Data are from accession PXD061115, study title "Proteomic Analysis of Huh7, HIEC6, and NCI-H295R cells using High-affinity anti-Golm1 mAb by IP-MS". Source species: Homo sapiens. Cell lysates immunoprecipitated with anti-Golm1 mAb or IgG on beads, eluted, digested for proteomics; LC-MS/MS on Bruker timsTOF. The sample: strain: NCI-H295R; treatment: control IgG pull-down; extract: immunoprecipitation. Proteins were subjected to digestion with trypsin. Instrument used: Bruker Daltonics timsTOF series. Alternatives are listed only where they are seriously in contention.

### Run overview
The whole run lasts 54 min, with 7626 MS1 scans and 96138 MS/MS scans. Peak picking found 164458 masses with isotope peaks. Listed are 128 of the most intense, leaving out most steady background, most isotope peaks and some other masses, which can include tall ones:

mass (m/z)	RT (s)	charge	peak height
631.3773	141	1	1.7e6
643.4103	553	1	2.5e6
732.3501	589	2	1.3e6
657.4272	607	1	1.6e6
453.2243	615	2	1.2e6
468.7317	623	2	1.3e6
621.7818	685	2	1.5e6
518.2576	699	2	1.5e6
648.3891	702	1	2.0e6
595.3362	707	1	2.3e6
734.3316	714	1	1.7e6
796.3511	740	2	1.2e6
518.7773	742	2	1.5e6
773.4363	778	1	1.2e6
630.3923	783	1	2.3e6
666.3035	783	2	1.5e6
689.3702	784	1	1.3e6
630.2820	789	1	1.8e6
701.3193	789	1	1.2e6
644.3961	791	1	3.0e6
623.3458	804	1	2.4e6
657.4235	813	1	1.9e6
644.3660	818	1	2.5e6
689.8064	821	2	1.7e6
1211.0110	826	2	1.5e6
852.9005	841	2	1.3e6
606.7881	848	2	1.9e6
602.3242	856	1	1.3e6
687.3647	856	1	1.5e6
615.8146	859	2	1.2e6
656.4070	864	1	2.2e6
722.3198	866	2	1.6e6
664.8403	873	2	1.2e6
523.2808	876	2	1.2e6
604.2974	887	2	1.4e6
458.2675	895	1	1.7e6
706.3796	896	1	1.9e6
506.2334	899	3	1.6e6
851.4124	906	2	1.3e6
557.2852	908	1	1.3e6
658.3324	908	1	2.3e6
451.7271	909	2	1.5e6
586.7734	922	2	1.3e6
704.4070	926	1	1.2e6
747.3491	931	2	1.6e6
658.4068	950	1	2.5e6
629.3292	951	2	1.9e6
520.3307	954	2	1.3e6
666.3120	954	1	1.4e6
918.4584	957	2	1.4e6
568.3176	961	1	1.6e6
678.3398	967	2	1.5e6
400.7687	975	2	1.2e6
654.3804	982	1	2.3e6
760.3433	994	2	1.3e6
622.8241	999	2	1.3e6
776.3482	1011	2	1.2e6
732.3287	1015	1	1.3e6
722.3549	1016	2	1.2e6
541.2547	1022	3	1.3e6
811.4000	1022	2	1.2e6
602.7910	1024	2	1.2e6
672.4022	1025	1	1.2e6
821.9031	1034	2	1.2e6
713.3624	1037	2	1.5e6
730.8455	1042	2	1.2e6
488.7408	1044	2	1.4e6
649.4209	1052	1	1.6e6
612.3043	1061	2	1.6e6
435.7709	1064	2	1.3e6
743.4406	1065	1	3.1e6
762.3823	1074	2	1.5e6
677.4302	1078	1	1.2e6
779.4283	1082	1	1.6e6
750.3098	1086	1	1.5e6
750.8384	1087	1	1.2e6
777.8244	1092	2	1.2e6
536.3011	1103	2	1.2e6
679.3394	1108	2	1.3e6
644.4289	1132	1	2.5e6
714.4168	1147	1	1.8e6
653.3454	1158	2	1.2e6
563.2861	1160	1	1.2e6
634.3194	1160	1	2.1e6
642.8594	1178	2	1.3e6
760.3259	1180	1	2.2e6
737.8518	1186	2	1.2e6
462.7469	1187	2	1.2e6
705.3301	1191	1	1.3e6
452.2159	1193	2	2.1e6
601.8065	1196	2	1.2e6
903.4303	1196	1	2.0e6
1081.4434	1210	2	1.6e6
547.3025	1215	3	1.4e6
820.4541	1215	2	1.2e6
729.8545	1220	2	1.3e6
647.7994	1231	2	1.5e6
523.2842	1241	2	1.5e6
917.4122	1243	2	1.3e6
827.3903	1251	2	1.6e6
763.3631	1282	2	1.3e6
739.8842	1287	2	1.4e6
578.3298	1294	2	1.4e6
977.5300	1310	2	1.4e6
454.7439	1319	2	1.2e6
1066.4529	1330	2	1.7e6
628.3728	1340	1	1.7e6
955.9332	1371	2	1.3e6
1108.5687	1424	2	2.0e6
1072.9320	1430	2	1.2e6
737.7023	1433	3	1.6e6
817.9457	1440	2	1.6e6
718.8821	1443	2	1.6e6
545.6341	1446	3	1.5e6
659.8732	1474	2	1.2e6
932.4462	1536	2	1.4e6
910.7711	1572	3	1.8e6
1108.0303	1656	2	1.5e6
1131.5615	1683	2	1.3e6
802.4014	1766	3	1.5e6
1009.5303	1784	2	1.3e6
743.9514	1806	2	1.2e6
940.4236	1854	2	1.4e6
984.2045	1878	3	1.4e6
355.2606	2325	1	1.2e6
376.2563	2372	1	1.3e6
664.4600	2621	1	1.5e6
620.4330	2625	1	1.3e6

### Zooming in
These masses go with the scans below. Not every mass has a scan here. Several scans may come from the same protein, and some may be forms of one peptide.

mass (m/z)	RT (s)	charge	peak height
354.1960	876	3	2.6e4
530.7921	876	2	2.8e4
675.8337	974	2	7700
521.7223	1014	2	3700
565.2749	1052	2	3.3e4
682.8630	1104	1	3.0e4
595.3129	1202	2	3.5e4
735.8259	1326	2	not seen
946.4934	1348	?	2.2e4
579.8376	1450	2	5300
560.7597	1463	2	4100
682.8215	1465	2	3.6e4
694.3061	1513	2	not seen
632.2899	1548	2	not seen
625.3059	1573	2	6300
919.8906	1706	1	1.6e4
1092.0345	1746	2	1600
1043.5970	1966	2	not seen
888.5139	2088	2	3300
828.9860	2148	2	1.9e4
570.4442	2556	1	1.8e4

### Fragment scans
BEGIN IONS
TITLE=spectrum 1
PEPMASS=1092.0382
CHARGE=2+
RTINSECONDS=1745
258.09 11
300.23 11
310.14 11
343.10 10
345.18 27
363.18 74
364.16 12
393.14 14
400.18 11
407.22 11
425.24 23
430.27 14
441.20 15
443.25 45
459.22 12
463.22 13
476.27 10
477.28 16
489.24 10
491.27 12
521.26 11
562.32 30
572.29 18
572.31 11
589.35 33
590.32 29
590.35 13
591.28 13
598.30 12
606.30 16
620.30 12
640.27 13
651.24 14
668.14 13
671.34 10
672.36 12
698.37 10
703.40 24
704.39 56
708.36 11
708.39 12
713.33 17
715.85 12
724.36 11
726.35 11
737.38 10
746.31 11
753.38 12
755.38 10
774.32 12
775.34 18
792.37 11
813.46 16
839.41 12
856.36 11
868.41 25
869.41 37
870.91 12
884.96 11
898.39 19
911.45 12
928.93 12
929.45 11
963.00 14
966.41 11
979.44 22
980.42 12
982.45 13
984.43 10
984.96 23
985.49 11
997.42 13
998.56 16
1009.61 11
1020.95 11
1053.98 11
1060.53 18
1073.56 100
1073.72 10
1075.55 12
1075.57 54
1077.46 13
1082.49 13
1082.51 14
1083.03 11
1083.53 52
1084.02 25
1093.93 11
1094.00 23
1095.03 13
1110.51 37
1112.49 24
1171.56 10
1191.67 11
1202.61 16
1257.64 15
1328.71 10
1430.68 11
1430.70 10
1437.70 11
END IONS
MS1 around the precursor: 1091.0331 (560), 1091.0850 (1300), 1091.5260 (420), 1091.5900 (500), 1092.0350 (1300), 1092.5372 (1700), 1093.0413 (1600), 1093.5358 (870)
Ion assignments: 363.18 -> y3; 476.27 -> y4; 589.35 -> y5; 703.40 -> y6; 1073.56 -> y9; 1430.70 -> y12; 715.85 -> y12^2+; 870.91 -> y14^2+; 984.96 -> y16^2+; 443.25 -> b4; 590.32 -> b5; 753.38 -> b6; 868.41 -> b7; 982.45 -> b8; 1110.51 -> b9; 345.18 -> y3-18; 425.24 -> b4-18; 572.31 -> b5-18; 300.23 -> a3; 562.32 -> a5; 1082.51 -> a9; 1083.03 -> p-18^2+; 1083.53 -> p-17^2+; 393.14 -> int. YDN; 598.30 -> int. PC[+57.0215]INL
Candidate: TLIDFYDNQPC[+57.0215]INLIESK
How sure: high, 99%
Source protein: Unconventional myosin-Va (MYO5A, Q9Y4I1)

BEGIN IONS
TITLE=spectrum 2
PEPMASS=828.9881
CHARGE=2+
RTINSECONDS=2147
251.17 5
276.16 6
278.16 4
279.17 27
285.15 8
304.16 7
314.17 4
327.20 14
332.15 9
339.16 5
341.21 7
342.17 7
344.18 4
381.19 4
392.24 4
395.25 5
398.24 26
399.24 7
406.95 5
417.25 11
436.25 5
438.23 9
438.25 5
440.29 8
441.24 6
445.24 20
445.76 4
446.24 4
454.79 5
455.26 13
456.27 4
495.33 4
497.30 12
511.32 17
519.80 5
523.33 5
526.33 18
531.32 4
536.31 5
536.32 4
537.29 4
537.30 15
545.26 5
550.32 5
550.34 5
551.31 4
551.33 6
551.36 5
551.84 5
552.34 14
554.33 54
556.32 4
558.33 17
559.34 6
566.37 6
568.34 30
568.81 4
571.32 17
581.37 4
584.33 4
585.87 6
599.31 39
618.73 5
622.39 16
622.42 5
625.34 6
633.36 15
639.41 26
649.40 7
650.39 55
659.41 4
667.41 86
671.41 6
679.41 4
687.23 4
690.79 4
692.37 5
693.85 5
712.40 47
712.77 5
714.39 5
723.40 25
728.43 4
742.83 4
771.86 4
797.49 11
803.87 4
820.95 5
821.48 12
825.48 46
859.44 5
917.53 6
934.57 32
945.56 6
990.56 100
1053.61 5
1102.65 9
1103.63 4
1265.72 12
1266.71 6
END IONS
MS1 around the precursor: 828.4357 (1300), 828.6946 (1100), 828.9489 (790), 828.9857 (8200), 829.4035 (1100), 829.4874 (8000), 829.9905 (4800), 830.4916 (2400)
Ion assignments: 279.17 -> y2; 723.40 -> y6; 990.56 -> y9; 1103.63 -> y10; 327.20 -> b4; 441.24 -> b5; 554.33 -> b6; 667.41 -> b7; 821.48 -> b9; 934.57 -> b10; 1102.65 -> b12; 1265.72 -> b13; 536.32 -> b6-18; 537.30 -> b6-17; 649.40 -> b7-18; 650.39 -> b7-17; 917.53 -> b10-17; 526.33 -> a6; 639.41 -> a7; 285.15 -> int. AVN; 341.21 -> int. NLI; 398.24 -> int. AVNL; 436.25 -> int. PGLPA; 440.29 -> int. VNLI; 445.24 -> int. LPAY; 558.33 -> int. PAYIL; 599.31 -> int. PGLPAY
Candidate: GVAVNLIPGLPAYILF
How sure: high, 99%
Source protein: Unconventional myosin-Va (MYO5A, Q9Y4I1)

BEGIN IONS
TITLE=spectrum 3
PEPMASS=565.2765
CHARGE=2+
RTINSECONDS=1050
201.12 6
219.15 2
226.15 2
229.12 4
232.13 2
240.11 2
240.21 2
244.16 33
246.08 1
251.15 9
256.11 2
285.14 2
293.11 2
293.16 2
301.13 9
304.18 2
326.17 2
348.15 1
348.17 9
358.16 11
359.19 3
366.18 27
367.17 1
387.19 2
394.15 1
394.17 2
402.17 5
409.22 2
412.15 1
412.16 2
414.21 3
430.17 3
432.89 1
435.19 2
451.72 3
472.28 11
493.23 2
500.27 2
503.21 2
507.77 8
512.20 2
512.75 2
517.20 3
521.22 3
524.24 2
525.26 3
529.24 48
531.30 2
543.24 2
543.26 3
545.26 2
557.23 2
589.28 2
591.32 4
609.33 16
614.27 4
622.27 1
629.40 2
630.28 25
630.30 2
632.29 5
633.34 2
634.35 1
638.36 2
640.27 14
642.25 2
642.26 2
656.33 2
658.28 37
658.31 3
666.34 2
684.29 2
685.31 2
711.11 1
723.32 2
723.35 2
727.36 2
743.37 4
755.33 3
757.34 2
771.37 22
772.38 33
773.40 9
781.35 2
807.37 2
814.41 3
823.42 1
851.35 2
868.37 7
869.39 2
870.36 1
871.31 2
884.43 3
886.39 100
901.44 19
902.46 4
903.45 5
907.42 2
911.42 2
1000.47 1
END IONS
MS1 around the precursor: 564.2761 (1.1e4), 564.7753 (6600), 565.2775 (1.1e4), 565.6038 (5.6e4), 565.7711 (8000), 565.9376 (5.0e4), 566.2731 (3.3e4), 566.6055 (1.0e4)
Ion assignments: 244.16 -> y2; 359.19 -> y3; 472.28 -> y4; 609.33 -> y5; 901.44 -> y7; 507.77 -> y8^2+; 229.12 -> b2; 358.16 -> b3; 521.22 -> b4; 658.28 -> b5; 771.37 -> b6; 886.39 -> b7; 226.15 -> y2-18; 591.32 -> y5-18; 503.21 -> b4-18; 640.27 -> b5-18; 868.37 -> b7-18; 201.12 -> a2; 630.28 -> a5; 743.37 -> a6; 251.15 -> int. HL; 293.11 -> int. EY; 301.13 -> int. YH; 366.18 -> int. HLD; 414.21 -> int. YHL; 430.17 -> int. EYH; 529.24 -> int. YHLD; 543.26 -> int. LEYH
Candidate: DLEYHLDPK
How sure: high, 99%
Source protein: Unconventional myosin-Va (MYO5A, Q9Y4I1)

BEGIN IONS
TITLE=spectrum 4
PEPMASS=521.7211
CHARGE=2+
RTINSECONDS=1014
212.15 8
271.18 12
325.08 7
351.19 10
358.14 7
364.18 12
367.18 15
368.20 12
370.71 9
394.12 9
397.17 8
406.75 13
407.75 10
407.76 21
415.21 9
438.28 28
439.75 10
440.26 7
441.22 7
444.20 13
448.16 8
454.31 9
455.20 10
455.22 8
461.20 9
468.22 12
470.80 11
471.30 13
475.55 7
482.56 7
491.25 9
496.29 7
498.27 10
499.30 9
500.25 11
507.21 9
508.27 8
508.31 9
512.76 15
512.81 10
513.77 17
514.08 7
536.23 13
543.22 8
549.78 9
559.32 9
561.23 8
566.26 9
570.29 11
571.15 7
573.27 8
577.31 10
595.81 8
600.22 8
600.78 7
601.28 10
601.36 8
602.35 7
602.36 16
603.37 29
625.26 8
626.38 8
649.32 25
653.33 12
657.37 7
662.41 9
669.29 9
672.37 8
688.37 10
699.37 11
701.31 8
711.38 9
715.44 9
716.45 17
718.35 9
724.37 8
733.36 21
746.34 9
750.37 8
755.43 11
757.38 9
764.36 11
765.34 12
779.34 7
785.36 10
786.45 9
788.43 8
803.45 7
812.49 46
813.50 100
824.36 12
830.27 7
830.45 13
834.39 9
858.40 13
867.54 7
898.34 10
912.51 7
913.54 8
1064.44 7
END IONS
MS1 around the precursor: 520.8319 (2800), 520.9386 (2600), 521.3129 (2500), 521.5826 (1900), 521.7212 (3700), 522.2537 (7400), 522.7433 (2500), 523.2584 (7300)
Ion assignments: no assignments
Candidate: no confident match

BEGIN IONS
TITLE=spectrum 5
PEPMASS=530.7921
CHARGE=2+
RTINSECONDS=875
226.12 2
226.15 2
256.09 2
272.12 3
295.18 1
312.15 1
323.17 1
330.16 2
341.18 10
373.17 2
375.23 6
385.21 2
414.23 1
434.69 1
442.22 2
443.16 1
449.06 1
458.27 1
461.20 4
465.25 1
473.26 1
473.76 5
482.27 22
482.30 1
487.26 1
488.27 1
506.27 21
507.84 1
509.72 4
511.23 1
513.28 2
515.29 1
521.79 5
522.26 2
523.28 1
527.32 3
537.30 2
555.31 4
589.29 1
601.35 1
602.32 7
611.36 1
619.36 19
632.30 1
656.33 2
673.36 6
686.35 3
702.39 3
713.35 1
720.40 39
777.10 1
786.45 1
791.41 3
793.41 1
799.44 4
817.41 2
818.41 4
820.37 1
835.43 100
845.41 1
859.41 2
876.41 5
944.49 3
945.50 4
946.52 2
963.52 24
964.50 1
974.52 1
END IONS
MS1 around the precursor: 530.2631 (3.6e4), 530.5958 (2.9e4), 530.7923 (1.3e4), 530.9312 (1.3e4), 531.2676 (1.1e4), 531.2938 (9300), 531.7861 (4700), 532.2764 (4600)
Ion assignments: 375.23 -> y3; 506.27 -> y4; 619.36 -> y5; 720.40 -> y6; 835.43 -> y7; 963.52 -> y8; 482.27 -> y8^2+; 226.15 -> b2; 341.18 -> b3; 442.22 -> b4; 555.31 -> b5; 686.35 -> b6; 799.44 -> b7; 601.35 -> y5-18; 702.39 -> y6-18; 817.41 -> y7-18; 818.41 -> y7-17; 945.50 -> y8-18; 473.26 -> y8-18^2+; 473.76 -> y8-17^2+; 323.17 -> b3-18; 537.30 -> b5-18; 527.32 -> a5; 521.79 -> p-18^2+; 312.15 -> int. DTL-18; 330.16 -> int. DTL; 461.20 -> int. DTLM
Candidate: PKDTLMISR
How sure: high, 99%

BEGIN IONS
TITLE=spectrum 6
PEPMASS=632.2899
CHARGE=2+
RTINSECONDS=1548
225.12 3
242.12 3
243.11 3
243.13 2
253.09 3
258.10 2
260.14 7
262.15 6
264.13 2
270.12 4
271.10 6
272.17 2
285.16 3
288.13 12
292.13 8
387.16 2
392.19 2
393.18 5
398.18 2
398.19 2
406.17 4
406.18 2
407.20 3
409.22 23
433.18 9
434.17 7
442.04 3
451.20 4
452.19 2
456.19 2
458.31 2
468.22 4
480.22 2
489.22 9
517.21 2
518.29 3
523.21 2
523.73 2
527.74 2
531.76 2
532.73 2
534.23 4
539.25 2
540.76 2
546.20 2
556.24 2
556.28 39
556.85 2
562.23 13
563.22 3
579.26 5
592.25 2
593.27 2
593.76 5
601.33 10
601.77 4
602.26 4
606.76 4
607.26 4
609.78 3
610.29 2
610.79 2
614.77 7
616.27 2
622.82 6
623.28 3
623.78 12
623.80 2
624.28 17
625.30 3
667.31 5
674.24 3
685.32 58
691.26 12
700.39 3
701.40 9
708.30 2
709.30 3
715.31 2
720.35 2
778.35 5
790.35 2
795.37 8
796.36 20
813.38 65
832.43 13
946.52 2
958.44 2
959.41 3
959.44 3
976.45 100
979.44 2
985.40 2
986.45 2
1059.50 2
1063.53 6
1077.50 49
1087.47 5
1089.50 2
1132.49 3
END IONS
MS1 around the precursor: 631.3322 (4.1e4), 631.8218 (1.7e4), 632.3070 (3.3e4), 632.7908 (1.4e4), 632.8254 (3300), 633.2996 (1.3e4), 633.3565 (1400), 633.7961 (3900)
Ion assignments: 262.15 -> y2; 409.22 -> y3; 556.28 -> y4; 685.32 -> y5; 813.38 -> y6; 407.20 -> y6^2+; 976.45 -> y7; 1077.50 -> y8; 539.25 -> y8^2+; 288.13 -> b2; 451.20 -> b3; 579.26 -> b4; 708.30 -> b5; 392.19 -> y3-17; 667.31 -> y5-18; 795.37 -> y6-18; 796.36 -> y6-17; 398.19 -> y6-18^2+; 958.44 -> y7-18; 959.41 -> y7-17; 480.22 -> y7-17^2+; 270.12 -> b2-18; 433.18 -> b3-18; 562.23 -> b4-17; 691.26 -> b5-17; 985.40 -> b7-17; 260.14 -> a2; 623.28 -> p-18^2+; 623.78 -> p-17^2+; 264.13 -> int. YQ-28; 292.13 -> int. YQ; 624.28 -> p-17^2+ isotope
Candidate: WTYQEFFSR
How sure: high, 99%
Source protein: Unconventional myosin-Va (MYO5A, Q9Y4I1)

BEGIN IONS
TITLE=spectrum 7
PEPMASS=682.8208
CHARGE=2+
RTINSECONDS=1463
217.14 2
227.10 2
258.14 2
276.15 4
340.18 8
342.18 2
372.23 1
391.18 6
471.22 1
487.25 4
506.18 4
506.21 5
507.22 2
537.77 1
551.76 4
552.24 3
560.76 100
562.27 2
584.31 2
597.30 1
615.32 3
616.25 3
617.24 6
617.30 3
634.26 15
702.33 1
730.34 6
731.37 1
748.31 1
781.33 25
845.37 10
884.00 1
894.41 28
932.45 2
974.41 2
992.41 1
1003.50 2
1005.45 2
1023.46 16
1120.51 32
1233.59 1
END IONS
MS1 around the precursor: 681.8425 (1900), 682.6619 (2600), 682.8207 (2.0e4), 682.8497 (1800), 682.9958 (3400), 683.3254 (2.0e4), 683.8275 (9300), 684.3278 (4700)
Ion assignments: 276.15 -> y2; 391.18 -> y3; 506.21 -> y4; 634.26 -> y5; 781.33 -> y6; 894.41 -> y7; 1023.46 -> y8; 1120.51 -> y9; 560.76 -> y9^2+; 1233.59 -> y10; 617.30 -> y10^2+; 342.18 -> b3; 471.22 -> b4; 584.31 -> b5; 731.37 -> b6; 258.14 -> y2-18; 616.25 -> y5-18; 617.24 -> y5-17; 1005.45 -> y8-18; 551.76 -> y9-18^2+; 552.24 -> y9-17^2+; 217.14 -> a2; 227.10 -> int. PE; 340.18 -> int. LPE; 487.25 -> int. PELF; 506.18 -> int. FQDD; 730.34 -> int. PELFQD
Candidate: MLPELFQDDEK
How sure: high, 99%
Source protein: Unconventional myosin-Va (MYO5A, Q9Y4I1)

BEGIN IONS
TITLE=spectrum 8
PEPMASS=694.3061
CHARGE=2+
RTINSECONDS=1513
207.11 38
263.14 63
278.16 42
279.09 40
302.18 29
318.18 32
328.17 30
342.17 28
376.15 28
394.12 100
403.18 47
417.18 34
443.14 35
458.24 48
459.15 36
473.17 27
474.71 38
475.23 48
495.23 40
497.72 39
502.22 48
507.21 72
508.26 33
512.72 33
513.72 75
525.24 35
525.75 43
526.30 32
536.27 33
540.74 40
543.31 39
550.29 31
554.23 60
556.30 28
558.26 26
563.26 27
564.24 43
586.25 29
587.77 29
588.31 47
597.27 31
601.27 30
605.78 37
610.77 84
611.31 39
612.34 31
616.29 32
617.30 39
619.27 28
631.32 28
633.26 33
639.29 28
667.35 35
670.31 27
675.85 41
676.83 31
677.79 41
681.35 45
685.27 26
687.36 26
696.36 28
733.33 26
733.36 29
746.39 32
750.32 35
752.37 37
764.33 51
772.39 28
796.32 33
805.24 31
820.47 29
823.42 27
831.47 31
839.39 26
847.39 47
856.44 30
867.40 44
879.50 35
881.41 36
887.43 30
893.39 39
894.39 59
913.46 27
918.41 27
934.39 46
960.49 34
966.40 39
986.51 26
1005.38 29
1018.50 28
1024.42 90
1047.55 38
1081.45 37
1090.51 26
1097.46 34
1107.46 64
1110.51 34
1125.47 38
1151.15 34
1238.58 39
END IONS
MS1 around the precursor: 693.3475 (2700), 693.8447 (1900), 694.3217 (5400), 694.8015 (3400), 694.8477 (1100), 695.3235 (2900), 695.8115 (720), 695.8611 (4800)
Ion assignments: 263.14 -> y2; 495.23 -> y4; 881.41 -> y7; 279.09 -> b2; 394.12 -> b3; 507.21 -> b4; 764.33 -> b6; 893.39 -> b7; 1024.42 -> b8; 512.72 -> b8^2+; 1125.47 -> b9; 1238.58 -> b10; 617.30 -> b5-18; 1107.46 -> b9-18; 554.23 -> b9-18^2+; 610.77 -> b10-18^2+
Candidate: YDDLKEEMTLM
How sure: high, 99%
Source protein: Unconventional myosin-Va (MYO5A, Q9Y4I1)

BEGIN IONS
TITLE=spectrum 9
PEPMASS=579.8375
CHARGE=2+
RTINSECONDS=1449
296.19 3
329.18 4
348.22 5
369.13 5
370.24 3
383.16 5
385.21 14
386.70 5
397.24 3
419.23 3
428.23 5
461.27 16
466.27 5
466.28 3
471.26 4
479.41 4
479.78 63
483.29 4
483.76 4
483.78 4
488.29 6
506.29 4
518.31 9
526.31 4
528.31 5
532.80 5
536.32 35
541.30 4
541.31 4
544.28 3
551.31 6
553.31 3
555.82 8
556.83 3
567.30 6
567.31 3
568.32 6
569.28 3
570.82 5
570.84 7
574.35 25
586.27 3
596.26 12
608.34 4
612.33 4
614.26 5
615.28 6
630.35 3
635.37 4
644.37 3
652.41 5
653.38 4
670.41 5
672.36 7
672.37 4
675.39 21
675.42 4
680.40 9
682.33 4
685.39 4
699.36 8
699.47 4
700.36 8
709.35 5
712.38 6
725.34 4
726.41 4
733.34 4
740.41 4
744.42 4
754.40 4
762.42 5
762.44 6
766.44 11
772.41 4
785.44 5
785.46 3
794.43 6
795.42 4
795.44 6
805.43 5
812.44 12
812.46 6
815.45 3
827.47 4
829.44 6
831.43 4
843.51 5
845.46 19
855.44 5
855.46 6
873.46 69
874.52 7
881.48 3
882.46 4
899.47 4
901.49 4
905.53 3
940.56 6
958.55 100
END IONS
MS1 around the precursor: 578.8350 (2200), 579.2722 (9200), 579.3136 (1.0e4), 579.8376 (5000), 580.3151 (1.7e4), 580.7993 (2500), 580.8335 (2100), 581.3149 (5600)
Ion assignments: 461.27 -> y4; 574.35 -> y5; 675.39 -> y6; 762.44 -> y7; 845.46 -> y8; 958.55 -> y9; 479.78 -> y9^2+; 536.32 -> y10^2+; 397.24 -> b4; 812.46 -> b8; 899.47 -> b9; 744.42 -> y7-18; 827.47 -> y8-18; 940.56 -> y9-18; 471.26 -> y9-17^2+; 466.27 -> b5-18; 567.31 -> b6-18; 680.40 -> b7-18; 794.43 -> b8-18; 795.42 -> b8-17; 881.48 -> b9-18; 882.46 -> b9-17; 570.84 -> p-18^2+; 329.18 -> int. TIN; 385.21 -> int. LT[-18.0106]ST
Candidate: SLLT[-18.0106]STINSIK
How sure: low, 55%
Other possibilities: SLLTS[-18.0106]TINSIK - very low, 30%
The fragments leave the site open.
Source protein: Unconventional myosin-Va (MYO5A, Q9Y4I1)

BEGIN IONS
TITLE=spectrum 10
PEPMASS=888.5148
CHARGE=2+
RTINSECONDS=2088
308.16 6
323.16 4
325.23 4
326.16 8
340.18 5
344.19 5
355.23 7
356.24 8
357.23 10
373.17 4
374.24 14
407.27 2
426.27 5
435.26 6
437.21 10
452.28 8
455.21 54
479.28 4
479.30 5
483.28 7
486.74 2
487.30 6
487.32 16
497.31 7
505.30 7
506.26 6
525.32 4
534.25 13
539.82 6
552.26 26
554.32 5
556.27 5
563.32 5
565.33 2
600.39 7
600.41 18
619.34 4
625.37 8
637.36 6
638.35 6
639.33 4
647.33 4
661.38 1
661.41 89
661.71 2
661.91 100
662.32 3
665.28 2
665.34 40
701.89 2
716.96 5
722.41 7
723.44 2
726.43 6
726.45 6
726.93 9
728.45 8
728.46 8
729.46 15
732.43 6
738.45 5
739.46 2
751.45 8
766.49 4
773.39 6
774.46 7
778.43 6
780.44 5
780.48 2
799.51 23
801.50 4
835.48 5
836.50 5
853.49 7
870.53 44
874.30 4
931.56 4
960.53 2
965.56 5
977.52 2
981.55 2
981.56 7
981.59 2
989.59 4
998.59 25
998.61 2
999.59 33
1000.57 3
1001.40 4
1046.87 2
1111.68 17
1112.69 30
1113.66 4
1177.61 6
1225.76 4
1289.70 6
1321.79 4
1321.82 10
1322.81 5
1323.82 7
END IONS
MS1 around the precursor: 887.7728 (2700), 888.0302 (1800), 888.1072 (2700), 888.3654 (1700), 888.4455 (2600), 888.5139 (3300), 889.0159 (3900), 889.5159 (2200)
Ion assignments: 374.24 -> y3; 487.32 -> y4; 600.41 -> y5; 728.46 -> y6; 799.51 -> y7; 870.53 -> y8; 998.59 -> y9; 1111.68 -> y10; 1321.82 -> y12; 661.41 -> y12^2+; 455.21 -> b4; 552.26 -> b5; 665.34 -> b6; 778.43 -> b7; 977.52 -> b9; 1289.70 -> b12; 981.56 -> y9-17; 308.16 -> b3-18; 534.25 -> b5-18; 647.33 -> b6-18; 355.23 -> int. LIQ; 452.28 -> int. PLIQ; 661.91 -> y12^2+ isotope
Candidate: ET[-18.0106]LEPLIQAAQLLQVK
How sure: low, 50%
Other possibilities: E[-18.0106]TLEPLIQAAQLLQVK - very low, 25%; ETLE[-18.0106]PLIQAAQLLQVK - very low, 10%
The fragments leave the site open.
Source protein: Unconventional myosin-Va (MYO5A, Q9Y4I1)

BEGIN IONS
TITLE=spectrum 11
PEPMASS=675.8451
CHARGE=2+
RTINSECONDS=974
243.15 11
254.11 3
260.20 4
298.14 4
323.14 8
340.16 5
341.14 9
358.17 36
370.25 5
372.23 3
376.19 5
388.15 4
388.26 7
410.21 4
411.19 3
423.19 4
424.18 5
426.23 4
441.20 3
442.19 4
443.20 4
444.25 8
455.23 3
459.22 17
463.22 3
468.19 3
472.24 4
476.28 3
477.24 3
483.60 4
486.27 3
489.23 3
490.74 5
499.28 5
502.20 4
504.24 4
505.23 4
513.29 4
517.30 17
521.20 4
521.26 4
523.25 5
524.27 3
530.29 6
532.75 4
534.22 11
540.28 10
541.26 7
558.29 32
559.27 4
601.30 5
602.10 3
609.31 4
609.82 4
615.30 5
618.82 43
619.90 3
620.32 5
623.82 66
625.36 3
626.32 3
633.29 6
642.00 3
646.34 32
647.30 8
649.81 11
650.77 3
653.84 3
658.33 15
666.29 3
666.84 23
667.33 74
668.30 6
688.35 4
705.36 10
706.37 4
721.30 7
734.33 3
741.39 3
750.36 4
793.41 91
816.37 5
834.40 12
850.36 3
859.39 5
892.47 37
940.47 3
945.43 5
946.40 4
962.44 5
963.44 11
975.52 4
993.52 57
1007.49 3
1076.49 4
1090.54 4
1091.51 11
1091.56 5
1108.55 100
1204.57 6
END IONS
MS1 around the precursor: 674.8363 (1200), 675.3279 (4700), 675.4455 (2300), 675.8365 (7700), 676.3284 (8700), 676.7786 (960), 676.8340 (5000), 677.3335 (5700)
Ion assignments: 260.20 -> y2; 388.26 -> y3; 517.30 -> y4; 646.34 -> y5; 793.41 -> y6; 892.47 -> y7; 993.52 -> y8; 1108.55 -> y9; 618.82 -> y10^2+; 243.15 -> b2; 358.17 -> b3; 459.22 -> b4; 558.29 -> b5; 705.36 -> b6; 834.40 -> b7; 963.44 -> b8; 1091.51 -> b9; 1204.57 -> b10; 499.28 -> y4-18; 975.52 -> y8-18; 1090.54 -> y9-18; 609.82 -> y10-18^2+; 340.16 -> b3-18; 341.14 -> b3-17; 442.19 -> b4-17; 540.28 -> b5-18; 541.26 -> b5-17; 816.37 -> b7-18; 945.43 -> b8-18; 946.40 -> b8-17; 530.29 -> a5; 666.84 -> p-18^2+; 667.33 -> p-17^2+; 376.19 -> int. VFE; 444.25 -> int. KDTV; 463.22 -> int. DTVF; 534.22 -> int. FEEQ
Candidate: NKDTVFEEQIK
How sure: high, 99%
Source protein: Unconventional myosin-Va (MYO5A, Q9Y4I1)

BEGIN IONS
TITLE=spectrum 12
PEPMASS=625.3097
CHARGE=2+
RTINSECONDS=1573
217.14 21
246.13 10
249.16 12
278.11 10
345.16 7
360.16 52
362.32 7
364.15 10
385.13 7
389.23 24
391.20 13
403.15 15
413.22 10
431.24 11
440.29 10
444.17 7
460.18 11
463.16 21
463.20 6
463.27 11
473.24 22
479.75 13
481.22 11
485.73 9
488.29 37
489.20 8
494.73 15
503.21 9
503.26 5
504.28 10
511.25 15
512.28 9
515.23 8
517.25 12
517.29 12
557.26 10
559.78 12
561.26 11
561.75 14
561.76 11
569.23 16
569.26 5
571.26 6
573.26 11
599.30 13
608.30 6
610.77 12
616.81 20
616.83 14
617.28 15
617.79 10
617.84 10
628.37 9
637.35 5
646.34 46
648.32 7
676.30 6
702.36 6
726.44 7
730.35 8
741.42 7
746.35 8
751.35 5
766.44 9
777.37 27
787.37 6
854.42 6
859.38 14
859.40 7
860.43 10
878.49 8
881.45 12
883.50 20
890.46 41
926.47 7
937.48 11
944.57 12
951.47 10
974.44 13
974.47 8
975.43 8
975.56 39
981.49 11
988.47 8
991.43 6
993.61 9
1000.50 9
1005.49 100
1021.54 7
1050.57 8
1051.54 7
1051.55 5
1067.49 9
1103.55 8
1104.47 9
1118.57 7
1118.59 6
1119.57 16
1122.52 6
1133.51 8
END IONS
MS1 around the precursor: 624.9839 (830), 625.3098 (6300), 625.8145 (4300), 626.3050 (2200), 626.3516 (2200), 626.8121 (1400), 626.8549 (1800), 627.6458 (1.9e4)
Ion assignments: 389.23 -> y3; 517.29 -> y4; 646.34 -> y5; 777.37 -> y6; 890.46 -> y7; 1005.49 -> y8; 503.26 -> y8^2+; 1118.57 -> y9; 559.78 -> y9^2+; 360.16 -> b3; 473.24 -> b4; 974.47 -> b8; 988.47 -> y8-17; 494.73 -> y8-17^2+; 217.14 -> a2; 489.20 -> int. DLME
Candidate: MIDLMEQLEK
How sure: high, 99%
Source protein: a variant or close relative of Unconventional myosin-Va (MYO5A, Q9Y4I1)

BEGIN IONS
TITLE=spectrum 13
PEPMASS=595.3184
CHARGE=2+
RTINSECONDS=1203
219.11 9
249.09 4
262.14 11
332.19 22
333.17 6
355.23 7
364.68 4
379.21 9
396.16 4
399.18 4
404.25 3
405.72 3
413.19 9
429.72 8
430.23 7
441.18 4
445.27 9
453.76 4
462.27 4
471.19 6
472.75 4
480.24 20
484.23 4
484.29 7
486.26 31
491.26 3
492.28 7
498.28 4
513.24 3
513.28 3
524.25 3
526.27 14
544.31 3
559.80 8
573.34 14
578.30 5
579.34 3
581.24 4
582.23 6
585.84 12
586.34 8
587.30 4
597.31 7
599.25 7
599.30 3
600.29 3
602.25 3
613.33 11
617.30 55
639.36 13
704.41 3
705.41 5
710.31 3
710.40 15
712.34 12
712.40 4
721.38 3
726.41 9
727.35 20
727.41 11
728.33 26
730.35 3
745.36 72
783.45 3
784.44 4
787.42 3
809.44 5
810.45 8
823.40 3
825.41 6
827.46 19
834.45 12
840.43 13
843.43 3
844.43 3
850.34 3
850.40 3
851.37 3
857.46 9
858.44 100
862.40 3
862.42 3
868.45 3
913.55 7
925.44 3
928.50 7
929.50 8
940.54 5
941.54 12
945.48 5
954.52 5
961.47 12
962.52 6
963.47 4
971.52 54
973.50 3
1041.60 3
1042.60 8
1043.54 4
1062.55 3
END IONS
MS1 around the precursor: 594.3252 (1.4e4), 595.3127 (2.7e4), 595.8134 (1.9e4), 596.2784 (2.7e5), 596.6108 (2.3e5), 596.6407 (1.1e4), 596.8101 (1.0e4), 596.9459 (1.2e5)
Ion assignments: 262.14 -> y2; 333.17 -> y3; 480.24 -> y4; 617.30 -> y5; 745.36 -> y6; 858.44 -> y7; 429.72 -> y7^2+; 971.52 -> y8; 486.26 -> y8^2+; 559.80 -> y9^2+; 219.11 -> b2; 332.19 -> b3; 445.27 -> b4; 573.34 -> b5; 710.40 -> b6; 857.46 -> b7; 928.50 -> b8; 1043.54 -> b9; 599.30 -> y5-18; 727.35 -> y6-18; 728.33 -> y6-17; 954.52 -> y8-17; 840.43 -> b7-17; 355.23 -> int. IIQ; 379.21 -> int. IQH; 413.19 -> int. QHF; 484.23 -> int. QHFA; 526.27 -> int. IQHF; 929.50 -> b8 isotope
Candidate: AFIIQHFADK
How sure: high, 99%
Source protein: Unconventional myosin-Va (MYO5A, Q9Y4I1)
Apparently also in the isolation window: RVLDELTLTK (2+), giving 484.29 -> b4; 613.33 -> b5; 726.41 -> b6; 827.46 -> b7; 940.54 -> b8

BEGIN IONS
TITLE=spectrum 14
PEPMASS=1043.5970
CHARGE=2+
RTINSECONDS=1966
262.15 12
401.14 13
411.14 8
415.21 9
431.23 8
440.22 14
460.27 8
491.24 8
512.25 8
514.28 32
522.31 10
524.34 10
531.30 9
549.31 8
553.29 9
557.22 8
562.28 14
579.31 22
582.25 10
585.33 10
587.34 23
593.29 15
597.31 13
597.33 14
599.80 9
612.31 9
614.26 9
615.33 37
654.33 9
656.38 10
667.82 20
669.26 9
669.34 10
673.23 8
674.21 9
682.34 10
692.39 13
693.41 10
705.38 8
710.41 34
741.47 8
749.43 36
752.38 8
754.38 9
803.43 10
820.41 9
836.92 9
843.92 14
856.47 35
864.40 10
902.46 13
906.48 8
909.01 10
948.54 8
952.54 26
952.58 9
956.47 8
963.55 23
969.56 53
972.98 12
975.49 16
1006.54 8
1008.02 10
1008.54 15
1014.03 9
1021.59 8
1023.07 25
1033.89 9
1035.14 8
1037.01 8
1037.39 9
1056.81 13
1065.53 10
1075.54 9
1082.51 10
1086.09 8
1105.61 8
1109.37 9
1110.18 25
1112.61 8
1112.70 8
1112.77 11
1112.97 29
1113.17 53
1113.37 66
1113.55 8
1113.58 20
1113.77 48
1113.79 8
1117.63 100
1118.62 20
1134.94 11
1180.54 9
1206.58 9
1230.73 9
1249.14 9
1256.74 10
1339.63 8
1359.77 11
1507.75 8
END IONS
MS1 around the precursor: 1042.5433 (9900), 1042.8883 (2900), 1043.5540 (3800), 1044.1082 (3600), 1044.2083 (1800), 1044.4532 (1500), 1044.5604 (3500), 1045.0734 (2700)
Ion assignments: 262.15 -> y2; 522.31 -> y4; 579.31 -> y5; 749.43 -> y7; 1117.63 -> y11; 1230.73 -> y12; 514.28 -> b5; 615.33 -> b6; 856.47 -> b8; 969.56 -> b9; 597.33 -> b6-18; 710.41 -> b7-18; 952.54 -> b9-17
Candidate: SLALETIQIPASLGLGFISR
How sure: fairly high, 85%
Other possibilities: something else - very low, 15%
Source protein: Unconventional myosin-Va (MYO5A, Q9Y4I1)

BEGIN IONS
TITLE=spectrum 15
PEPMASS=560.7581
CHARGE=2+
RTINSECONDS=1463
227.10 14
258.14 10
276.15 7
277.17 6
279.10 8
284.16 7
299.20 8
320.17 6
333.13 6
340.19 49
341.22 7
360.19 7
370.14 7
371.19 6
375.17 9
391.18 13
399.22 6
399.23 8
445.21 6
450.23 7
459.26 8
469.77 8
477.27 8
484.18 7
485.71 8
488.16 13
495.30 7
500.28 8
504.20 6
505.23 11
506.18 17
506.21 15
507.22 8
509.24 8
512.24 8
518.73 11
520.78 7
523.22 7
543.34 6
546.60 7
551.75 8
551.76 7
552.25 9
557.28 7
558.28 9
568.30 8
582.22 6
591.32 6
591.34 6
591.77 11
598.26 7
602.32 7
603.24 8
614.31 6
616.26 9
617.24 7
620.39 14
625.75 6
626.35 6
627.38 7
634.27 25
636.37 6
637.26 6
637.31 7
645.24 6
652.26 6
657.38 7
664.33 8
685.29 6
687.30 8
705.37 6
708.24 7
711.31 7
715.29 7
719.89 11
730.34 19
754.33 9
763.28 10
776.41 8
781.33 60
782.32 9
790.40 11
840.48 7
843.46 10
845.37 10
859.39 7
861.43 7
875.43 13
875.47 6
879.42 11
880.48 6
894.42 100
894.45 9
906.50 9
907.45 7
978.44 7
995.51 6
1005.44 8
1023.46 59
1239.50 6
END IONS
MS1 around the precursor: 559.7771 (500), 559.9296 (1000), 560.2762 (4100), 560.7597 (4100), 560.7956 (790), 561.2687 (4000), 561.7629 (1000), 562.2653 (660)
Against scan 7, the neutral mass is about 244.13 Da lighter. The two peak together, so the shorter may have broken off the longer in the ion source. The peaks in common include scan 7's y2, y3, y4, y5, y6, y7 and y8. Shifted by that mass: that scan's b4 to 227.10 (b2 here), b5 to 340.19 (b3 here).
Ion assignments: 276.15 -> y2; 391.18 -> y3; 506.21 -> y4; 634.27 -> y5; 781.33 -> y6; 894.42 -> y7; 1023.46 -> y8; 512.24 -> y8^2+; 227.10 -> b2; 340.19 -> b3; 730.34 -> b6; 845.37 -> b7; 617.24 -> y5-17; 551.76 -> p-18^2+; 552.25 -> p-17^2+; 488.16 -> int. QDDE
Candidate: PELFQDDEK
How sure: high, 99%
Source protein: Unconventional myosin-Va (MYO5A, Q9Y4I1)

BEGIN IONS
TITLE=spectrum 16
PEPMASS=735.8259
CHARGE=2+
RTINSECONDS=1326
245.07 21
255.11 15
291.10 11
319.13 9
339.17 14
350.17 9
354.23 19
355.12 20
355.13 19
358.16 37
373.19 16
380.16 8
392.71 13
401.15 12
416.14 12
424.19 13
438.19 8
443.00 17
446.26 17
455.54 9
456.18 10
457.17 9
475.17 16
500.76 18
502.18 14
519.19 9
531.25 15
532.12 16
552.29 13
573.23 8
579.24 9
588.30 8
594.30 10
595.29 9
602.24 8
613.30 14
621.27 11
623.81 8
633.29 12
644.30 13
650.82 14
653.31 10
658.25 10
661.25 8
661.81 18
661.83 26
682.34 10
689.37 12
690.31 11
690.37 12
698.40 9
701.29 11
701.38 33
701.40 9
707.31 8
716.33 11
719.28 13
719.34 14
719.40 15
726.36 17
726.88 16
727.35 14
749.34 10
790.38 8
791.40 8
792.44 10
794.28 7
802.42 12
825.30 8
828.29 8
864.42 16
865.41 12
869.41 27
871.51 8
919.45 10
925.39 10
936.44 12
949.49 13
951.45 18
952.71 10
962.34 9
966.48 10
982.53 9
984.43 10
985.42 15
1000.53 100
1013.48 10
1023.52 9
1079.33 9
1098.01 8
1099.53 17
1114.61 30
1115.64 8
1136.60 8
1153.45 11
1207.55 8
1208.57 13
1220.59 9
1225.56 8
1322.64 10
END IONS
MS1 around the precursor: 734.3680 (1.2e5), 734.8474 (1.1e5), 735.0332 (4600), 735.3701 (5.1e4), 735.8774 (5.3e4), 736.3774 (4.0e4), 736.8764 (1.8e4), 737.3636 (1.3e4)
Ion assignments: no assignments
Candidate: unassigned

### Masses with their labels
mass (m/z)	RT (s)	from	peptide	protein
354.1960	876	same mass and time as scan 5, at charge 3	PKDTLMISR	-
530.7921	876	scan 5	PKDTLMISR	-
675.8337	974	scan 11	NKDTVFEEQIK	MYO5A
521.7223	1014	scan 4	unknown	-
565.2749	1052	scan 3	DLEYHLDPK	MYO5A
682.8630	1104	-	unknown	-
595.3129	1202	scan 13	AFIIQHFADK	MYO5A
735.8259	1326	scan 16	unknown	-
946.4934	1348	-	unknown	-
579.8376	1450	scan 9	SLLT[-18.0106]STINSIK (site uncertain)	MYO5A
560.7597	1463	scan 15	PELFQDDEK	MYO5A
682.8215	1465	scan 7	MLPELFQDDEK	MYO5A
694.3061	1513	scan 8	YDDLKEEMTLM	MYO5A
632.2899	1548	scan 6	WTYQEFFSR	MYO5A
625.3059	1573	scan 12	MIDLMEQLEK	a variant or close relative of MYO5A
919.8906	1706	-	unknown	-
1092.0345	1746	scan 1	TLIDFYDNQPC[+57.0215]INLIESK	MYO5A
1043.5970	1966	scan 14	SLALETIQIPASLGLGFISR	MYO5A
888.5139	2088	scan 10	ET[-18.0106]LEPLIQAAQLLQVK (site uncertain)	MYO5A
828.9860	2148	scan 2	GVAVNLIPGLPAYILF	MYO5A
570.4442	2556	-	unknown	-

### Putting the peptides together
- Scans 1, 2, 3, 6, 7, 8, 9, 10, 11, 12, 13, 14 and 15: 13 peptides of Unconventional myosin-Va (MYO5A, Q9Y4I1) or of its close relatives.